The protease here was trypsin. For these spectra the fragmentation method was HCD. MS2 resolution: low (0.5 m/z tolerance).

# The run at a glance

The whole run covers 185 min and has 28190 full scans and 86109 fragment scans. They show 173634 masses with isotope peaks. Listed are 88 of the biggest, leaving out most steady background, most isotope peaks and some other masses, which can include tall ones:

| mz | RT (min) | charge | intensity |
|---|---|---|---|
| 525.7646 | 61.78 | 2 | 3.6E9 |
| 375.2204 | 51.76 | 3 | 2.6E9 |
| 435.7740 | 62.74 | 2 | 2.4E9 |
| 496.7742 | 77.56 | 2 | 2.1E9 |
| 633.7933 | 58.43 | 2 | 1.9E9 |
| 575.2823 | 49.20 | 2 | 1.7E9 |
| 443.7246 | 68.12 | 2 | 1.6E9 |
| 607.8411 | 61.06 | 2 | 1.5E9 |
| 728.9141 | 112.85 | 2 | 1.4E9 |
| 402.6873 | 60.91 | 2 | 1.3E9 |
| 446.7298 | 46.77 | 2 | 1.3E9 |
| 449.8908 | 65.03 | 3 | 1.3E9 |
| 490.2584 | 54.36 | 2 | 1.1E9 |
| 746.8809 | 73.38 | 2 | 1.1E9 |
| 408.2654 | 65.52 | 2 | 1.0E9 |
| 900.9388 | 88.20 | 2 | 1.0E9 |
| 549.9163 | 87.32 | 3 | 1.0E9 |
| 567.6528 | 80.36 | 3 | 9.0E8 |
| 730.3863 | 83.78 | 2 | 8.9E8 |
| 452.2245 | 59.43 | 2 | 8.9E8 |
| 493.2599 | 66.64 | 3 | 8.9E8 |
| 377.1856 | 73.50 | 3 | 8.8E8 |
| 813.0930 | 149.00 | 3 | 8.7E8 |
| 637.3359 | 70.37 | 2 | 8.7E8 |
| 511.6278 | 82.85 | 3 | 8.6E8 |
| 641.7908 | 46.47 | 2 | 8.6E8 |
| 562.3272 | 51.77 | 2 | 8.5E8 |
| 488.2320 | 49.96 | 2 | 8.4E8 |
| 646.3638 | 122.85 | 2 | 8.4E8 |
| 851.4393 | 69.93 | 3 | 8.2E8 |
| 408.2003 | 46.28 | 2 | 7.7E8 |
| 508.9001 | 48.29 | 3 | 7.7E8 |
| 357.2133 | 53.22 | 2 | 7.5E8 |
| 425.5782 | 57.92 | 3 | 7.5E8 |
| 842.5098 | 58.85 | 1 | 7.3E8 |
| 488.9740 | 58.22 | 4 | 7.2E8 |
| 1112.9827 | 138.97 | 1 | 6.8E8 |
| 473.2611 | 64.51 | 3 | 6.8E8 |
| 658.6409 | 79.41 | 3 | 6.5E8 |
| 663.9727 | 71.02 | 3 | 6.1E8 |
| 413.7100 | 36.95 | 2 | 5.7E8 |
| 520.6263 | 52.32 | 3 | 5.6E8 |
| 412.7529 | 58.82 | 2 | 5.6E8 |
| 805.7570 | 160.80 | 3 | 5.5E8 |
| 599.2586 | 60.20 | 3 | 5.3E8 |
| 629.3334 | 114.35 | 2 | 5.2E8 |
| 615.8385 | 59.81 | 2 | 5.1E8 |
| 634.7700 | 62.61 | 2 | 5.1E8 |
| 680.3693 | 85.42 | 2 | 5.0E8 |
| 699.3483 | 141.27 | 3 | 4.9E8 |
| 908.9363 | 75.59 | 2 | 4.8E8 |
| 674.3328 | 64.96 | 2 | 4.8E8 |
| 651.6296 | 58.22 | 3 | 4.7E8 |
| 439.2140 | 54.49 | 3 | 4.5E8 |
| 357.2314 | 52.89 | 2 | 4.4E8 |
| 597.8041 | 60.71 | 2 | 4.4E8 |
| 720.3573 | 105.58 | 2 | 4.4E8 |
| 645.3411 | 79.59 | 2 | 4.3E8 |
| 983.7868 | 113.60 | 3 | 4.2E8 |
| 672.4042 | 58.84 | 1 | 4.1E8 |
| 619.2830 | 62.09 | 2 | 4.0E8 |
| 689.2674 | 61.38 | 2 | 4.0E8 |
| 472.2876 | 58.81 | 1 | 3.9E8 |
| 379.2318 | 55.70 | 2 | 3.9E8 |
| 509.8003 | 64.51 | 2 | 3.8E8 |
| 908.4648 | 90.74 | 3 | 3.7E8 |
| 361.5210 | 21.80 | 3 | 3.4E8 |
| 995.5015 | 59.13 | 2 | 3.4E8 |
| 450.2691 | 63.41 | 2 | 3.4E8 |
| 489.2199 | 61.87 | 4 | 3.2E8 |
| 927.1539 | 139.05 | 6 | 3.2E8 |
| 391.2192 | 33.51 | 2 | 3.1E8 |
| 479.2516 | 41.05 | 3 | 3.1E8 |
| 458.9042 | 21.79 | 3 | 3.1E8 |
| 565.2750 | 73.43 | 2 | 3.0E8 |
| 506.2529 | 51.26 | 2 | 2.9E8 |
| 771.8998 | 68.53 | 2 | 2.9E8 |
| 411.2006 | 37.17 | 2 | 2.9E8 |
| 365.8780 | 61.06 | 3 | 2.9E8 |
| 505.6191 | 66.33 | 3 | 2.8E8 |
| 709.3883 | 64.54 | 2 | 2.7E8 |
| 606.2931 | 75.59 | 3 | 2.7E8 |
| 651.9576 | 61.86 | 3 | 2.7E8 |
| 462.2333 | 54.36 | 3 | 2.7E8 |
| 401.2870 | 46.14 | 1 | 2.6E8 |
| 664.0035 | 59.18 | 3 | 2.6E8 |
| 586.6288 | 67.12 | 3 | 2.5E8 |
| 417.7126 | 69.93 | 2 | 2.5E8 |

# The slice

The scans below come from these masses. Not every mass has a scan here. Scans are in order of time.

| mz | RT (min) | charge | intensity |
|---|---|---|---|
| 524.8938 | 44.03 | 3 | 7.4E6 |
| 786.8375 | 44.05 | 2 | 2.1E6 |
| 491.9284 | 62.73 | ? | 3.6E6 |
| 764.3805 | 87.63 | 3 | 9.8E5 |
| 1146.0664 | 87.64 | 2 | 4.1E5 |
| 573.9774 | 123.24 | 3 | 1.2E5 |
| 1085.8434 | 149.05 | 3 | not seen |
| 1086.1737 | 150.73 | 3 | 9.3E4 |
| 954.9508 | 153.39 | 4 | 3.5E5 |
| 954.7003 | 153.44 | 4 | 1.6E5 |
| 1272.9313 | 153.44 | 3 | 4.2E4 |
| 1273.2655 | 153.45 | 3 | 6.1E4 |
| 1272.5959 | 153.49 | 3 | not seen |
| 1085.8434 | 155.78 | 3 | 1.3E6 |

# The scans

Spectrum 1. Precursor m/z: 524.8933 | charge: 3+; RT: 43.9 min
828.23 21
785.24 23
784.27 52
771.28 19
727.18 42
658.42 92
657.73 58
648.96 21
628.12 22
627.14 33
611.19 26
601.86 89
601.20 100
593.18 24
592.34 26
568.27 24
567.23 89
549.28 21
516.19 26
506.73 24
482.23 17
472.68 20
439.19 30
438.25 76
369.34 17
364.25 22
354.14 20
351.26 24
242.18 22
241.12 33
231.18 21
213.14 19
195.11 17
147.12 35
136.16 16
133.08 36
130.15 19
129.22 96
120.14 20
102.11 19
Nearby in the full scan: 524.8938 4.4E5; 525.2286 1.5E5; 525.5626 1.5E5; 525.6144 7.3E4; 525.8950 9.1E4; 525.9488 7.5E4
Proposed sequence: EELKEC[Carbamidomethyl]GC[Carbamidomethyl]ESGFK
Reliability: very high
Also possible: none
Explained peaks:
- a1, 102.11
- imm F, 120.14
- y1, 147.12
- y3, 351.26
- b3-H2O, 354.14
- y6²⁺, 364.25
- y4, 438.25
- y4 isotope, 439.19
- y8²⁺, 472.68
- b4-H2O or y12³⁺, 482.23
- y5-H2O, 549.28
- y5, 567.23
- y10-H2O²⁺, 592.34
- y10²⁺, 601.20
- y11-H2O²⁺, 648.96
- y11²⁺, 657.73
- y6, 727.18
- b6-H2O, 771.28
- y7, 784.27
- y7 isotope, 785.24

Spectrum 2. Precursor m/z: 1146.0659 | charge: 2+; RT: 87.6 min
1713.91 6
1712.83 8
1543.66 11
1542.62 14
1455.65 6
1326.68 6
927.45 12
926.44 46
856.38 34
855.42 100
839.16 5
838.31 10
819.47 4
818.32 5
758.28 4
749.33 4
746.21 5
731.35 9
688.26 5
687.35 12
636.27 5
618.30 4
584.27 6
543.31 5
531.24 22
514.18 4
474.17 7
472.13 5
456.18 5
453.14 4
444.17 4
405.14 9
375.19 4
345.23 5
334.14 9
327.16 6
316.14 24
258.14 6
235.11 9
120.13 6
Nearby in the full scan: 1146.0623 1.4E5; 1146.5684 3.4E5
Proposed sequence: FSVASSGLSENASQAPARPLSTN
Reliability: very high
Also possible: none
Explained peaks:
- b2, 235.11
- b3-H2O, 316.14
- b3, 334.14
- b4, 405.14
- b5-H2O, 474.17
- y5-NH3, 514.18
- y5, 531.24
- b7-H2O, 618.30
- b7, 636.27
- y6, 687.35
- y6 isotope, 688.26
- b8-H2O, 731.35
- b8, 749.33
- y7, 758.28
- b9-H2O, 818.32
- y8-NH3, 838.31
- y8-NH3 isotope, 839.16
- y8, 855.42
- y8 isotope, 856.38
- y9, 926.44
- y9 isotope, 927.45
- y13, 1326.68
- y14, 1455.65
- y15, 1542.62
- y15 isotope, 1543.66
- y17, 1712.83
- y17 isotope, 1713.91

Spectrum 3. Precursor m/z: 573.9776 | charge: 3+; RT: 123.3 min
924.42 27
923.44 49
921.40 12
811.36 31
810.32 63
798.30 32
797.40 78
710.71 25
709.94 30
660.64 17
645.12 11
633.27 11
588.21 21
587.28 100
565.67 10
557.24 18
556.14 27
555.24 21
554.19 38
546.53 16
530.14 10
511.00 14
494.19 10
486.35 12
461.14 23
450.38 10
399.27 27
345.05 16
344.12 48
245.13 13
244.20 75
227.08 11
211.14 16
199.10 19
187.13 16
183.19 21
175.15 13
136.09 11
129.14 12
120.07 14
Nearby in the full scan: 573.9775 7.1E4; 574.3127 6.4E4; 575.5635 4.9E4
Proposed sequence: APVGPVTMGLPLPMDPK
Reliability: high
Also possible: none
Explained peaks:
- y1-H2O, 129.14
- y2-NH3, 227.08
- y2, 244.20
- y7²⁺, 399.27
- b11²⁺, 511.00
- y5, 587.28
- y5 isotope, 588.21
- y7, 797.40
- y7 isotope, 798.30
- b9, 810.32
- b9 isotope, 811.36
- b10, 923.44
- b10 isotope, 924.42

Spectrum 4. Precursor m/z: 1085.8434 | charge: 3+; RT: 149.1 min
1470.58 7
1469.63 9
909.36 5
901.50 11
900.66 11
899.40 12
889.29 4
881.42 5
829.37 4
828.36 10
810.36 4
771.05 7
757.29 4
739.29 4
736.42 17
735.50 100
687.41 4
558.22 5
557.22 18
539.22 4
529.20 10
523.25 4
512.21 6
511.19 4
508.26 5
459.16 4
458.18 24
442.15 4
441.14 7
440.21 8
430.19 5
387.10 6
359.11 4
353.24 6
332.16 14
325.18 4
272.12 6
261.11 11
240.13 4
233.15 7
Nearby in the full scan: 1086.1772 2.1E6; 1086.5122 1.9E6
Proposed sequence: DGVDAVPAAISTSEAAPYAPPSGLESFFSNC[Carbamidomethyl]K
Reliability: high
Also possible: none
Explained peaks:
- b3, 272.12
- a4, 359.11
- b4, 387.10
- a5, 430.19
- b5-H2O, 440.21
- b5, 458.18
- b5 isotope, 459.16
- y4, 508.26
- a6, 529.20
- b6-H2O, 539.22
- b6, 557.22
- b6 isotope, 558.22
- y13²⁺, 735.50
- y14²⁺, 771.05
- a10, 881.42
- y7, 889.29
- y16²⁺, 900.66
- b10, 909.36
- y13, 1469.63
- y13 isotope, 1470.58

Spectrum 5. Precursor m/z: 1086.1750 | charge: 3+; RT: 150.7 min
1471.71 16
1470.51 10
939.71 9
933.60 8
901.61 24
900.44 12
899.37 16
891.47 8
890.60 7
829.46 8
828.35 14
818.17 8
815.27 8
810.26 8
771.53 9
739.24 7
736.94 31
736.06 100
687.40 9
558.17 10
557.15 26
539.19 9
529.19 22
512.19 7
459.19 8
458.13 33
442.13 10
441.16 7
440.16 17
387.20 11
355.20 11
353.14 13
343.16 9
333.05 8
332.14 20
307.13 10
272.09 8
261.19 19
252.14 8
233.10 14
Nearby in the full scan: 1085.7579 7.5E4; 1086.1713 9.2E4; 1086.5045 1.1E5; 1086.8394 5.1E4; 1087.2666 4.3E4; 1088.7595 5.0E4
Against scan 4, this peptide measures about 0.99 Da heavier. The peaks in common include that scan's b3, b4, b5, b6 and y14²⁺.
Proposed sequence: DGVDAVPAAISTSEAAPYAPPSGLESFFSN[Deamidated]C[Carbamidomethyl]K
Reliability: moderate
Also possible: none
Explained peaks:
- b3, 272.09
- y2, 307.13
- b4, 387.20
- b5-H2O, 440.16
- b5, 458.13
- b5 isotope, 459.19
- a6, 529.19
- b6-H2O, 539.19
- b6, 557.15
- b6 isotope, 558.17
- y12²⁺, 687.40
- y13²⁺, 736.06
- y14²⁺, 771.53
- y7, 890.60
- b10-H2O, 891.47
- y16²⁺, 901.61
- b20-H2O²⁺, 933.60
- y13, 1470.51

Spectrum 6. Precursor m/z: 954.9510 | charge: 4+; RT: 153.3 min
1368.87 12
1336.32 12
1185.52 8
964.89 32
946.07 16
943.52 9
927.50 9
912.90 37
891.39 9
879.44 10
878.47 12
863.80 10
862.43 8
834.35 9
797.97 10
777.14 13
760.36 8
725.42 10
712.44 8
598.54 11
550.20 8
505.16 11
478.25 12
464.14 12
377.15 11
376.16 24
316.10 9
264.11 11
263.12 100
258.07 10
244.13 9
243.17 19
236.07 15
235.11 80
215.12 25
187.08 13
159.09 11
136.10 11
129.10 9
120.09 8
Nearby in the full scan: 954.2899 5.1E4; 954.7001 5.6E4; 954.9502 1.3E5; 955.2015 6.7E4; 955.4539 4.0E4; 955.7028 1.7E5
Proposed sequence: DFLEADAYGVSYNM[Oxidation]KADIEDELDKTIELFSTEK via the M+1 peak
Reliability: high
Also possible: none
Explained peaks:
- imm F, 120.09
- y1-H2O, 129.10
- imm Y, 136.10
- a2, 235.11
- y2-H2O, 258.07
- b2, 263.12
- b3, 376.16
- y3, 377.15
- y4, 464.14
- b4, 505.16
- y10²⁺, 598.54
- y12²⁺, 712.44
- y13²⁺, 777.14
- y14²⁺, 834.35
- y23³⁺, 912.90
- y25³⁺, 964.89

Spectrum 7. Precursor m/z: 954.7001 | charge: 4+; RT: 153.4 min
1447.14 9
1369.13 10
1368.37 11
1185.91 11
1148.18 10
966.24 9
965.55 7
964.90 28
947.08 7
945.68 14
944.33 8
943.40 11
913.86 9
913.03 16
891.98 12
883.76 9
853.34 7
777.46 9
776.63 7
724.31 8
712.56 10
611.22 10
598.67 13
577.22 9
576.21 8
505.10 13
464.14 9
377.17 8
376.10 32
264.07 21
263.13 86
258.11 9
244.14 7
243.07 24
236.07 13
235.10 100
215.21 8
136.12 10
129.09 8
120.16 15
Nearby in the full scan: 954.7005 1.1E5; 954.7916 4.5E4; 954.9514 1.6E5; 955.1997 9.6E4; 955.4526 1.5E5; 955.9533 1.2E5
Proposed sequence: DFLEADAYGVSYNM[Oxidation]KADIEDELDKTIELFSTEK
Reliability: very high
Also possible: none
Explained peaks:
- imm F, 120.16
- y1-H2O, 129.09
- imm Y, 136.12
- a2, 235.10
- y2-H2O, 258.11
- b2, 263.13
- b3, 376.10
- y4, 464.14
- b4, 505.10
- b5, 576.21
- y10²⁺, 598.67
- y5, 611.22
- y12²⁺, 712.56
- y6, 724.31
- y7, 853.34
- y22³⁺, 883.76
- y8, 966.24
- y20²⁺, 1185.91
- y23²⁺, 1368.37

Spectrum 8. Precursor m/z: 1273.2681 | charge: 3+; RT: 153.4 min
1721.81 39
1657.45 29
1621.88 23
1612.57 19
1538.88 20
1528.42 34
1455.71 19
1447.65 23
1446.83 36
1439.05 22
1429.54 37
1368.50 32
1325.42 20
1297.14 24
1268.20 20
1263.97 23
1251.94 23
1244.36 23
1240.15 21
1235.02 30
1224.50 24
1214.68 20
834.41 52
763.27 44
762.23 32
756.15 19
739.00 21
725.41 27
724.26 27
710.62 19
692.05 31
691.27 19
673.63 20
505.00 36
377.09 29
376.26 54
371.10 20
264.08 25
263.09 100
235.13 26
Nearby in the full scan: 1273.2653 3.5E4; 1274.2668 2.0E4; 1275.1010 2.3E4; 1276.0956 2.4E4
Proposed sequence: DFLEADAYGVSYNM[Oxidation]KADIEDELDKTIELFSTEK via the M+2 peak
Reliability: high
Also possible: DFLEADAYGVSYN[Deamidated]M[Oxidation]KADIEDELDKTIELFSTEK via the M+1 peak, very low
Explained peaks (first sequence):
- a2, 235.13
- b2, 263.09
- b3, 376.26
- b4, 505.00
- b6, 691.27
- y6, 724.26
- b7, 762.23
- y14²⁺, 834.41
- b22-H2O²⁺, 1244.36
- y23²⁺, 1368.50

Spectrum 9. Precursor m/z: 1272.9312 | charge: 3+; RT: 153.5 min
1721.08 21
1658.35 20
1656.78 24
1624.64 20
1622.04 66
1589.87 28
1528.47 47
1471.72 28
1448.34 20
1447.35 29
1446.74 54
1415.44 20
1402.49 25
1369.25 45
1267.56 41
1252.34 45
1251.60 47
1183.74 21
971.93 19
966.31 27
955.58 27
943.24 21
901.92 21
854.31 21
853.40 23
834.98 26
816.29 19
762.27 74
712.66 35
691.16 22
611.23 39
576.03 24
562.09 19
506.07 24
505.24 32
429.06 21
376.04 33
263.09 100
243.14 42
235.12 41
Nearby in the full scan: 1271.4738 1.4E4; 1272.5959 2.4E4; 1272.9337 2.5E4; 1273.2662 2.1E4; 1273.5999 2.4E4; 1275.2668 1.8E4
Proposed sequence: DFLEADAYGVSYNM[Oxidation]KADIEDELDKTIELFSTEK via the M+1 peak
Reliability: moderate
Also possible: DFLEADAYGVSYN[Deamidated]M[Oxidation]KADIEDELDKTIELFSTEK, very low
Explained peaks (first sequence):
- a2, 235.12
- b2, 263.09
- b3, 376.04
- b4, 505.24
- b5, 576.03
- y5, 611.23
- b6, 691.16
- y12²⁺, 712.66
- b7, 762.27
- y7, 853.40
- y16²⁺, 955.58
- y8, 966.31
- y30²⁺, 1721.08

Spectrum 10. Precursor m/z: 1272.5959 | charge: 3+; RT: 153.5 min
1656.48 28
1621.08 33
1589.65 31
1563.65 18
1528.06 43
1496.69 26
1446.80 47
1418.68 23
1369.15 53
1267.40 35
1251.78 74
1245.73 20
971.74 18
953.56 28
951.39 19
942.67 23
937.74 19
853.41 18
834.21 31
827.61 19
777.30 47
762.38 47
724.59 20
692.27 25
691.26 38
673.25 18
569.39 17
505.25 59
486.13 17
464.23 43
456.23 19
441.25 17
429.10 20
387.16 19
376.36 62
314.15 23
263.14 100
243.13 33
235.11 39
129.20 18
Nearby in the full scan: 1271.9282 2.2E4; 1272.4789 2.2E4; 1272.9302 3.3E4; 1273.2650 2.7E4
The same neutral mass as scan 7, at another charge and at about the same time. Recurring here: scan 7's b2, b3, b4, y4, y6 and y7.
Proposed sequence: DFLEADAYGVSYNM[Oxidation]KADIEDELDKTIELFSTEK
Reliability: high
Also possible: none
Explained peaks:
- y1-H2O, 129.20
- a2, 235.11
- b2, 263.14
- b3, 376.36
- y4, 464.23
- b4, 505.25
- b6-H2O, 673.25
- b6, 691.26
- y6, 724.59
- b7, 762.38
- y7, 853.41
- y26²⁺, 1528.06
- y27²⁺, 1563.65
- y28²⁺, 1621.08
- y29²⁺, 1656.48

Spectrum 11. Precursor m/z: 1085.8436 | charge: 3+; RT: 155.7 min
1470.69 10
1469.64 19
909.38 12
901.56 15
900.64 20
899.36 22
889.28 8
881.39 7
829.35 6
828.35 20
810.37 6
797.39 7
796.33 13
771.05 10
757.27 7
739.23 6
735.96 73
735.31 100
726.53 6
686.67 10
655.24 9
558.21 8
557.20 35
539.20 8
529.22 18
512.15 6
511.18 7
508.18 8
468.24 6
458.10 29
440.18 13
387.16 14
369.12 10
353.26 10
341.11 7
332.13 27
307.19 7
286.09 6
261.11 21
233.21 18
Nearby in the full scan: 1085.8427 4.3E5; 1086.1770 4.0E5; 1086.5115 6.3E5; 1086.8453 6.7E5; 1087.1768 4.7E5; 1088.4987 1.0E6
Same precursor as scan 4, but 7 min later. Recurring here: that scan's b5, b6, b10, y4, y7, y13, y13²⁺ and y14²⁺.
Proposed sequence: DGVDAVPAAISTSEAAPYAPPSGLESFFSNC[Carbamidomethyl]K
Reliability: high
Also possible: none
Explained peaks:
- y2, 307.19
- b4-H2O, 369.12
- b4, 387.16
- b5-H2O, 440.18
- b5, 458.10
- y4, 508.18
- a6, 529.22
- b6-H2O, 539.20
- b6, 557.20
- b6 isotope, 558.21
- y5, 655.24
- y12²⁺, 686.67
- y13²⁺, 735.31
- y14²⁺, 771.05
- b9, 796.33
- b9 isotope, 797.39
- a10, 881.39
- y7, 889.28
- b10, 909.38
- y13, 1469.64
- y13 isotope, 1470.69

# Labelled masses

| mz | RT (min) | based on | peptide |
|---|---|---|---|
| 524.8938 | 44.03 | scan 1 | EELKEC[Carbamidomethyl]GC[Carbamidomethyl]ESGFK |
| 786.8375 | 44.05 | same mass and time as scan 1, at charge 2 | EELKEC[Carbamidomethyl]GC[Carbamidomethyl]ESGFK |
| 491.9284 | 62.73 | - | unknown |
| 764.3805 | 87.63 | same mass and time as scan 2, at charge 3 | FSVASSGLSENASQAPARPLSTN |
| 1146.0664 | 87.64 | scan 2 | FSVASSGLSENASQAPARPLSTN |
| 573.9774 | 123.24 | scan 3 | APVGPVTMGLPLPMDPK |
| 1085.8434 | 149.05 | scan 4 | DGVDAVPAAISTSEAAPYAPPSGLESFFSNC[Carbamidomethyl]K |
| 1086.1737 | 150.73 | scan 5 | DGVDAVPAAISTSEAAPYAPPSGLESFFSN[Deamidated]C[Carbamidomethyl]K (uncertain) |
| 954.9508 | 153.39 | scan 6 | DFLEADAYGVSYNM[Oxidation]KADIEDELDKTIELFSTEK via the M+1 peak |
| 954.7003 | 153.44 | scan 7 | DFLEADAYGVSYNM[Oxidation]KADIEDELDKTIELFSTEK |
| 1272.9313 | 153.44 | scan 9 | DFLEADAYGVSYNM[Oxidation]KADIEDELDKTIELFSTEK via the M+1 peak (uncertain) |
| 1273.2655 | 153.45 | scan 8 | DFLEADAYGVSYNM[Oxidation]KADIEDELDKTIELFSTEK via the M+2 peak |
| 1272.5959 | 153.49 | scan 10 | DFLEADAYGVSYNM[Oxidation]KADIEDELDKTIELFSTEK |
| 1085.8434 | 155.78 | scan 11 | DGVDAVPAAISTSEAAPYAPPSGLESFFSNC[Carbamidomethyl]K |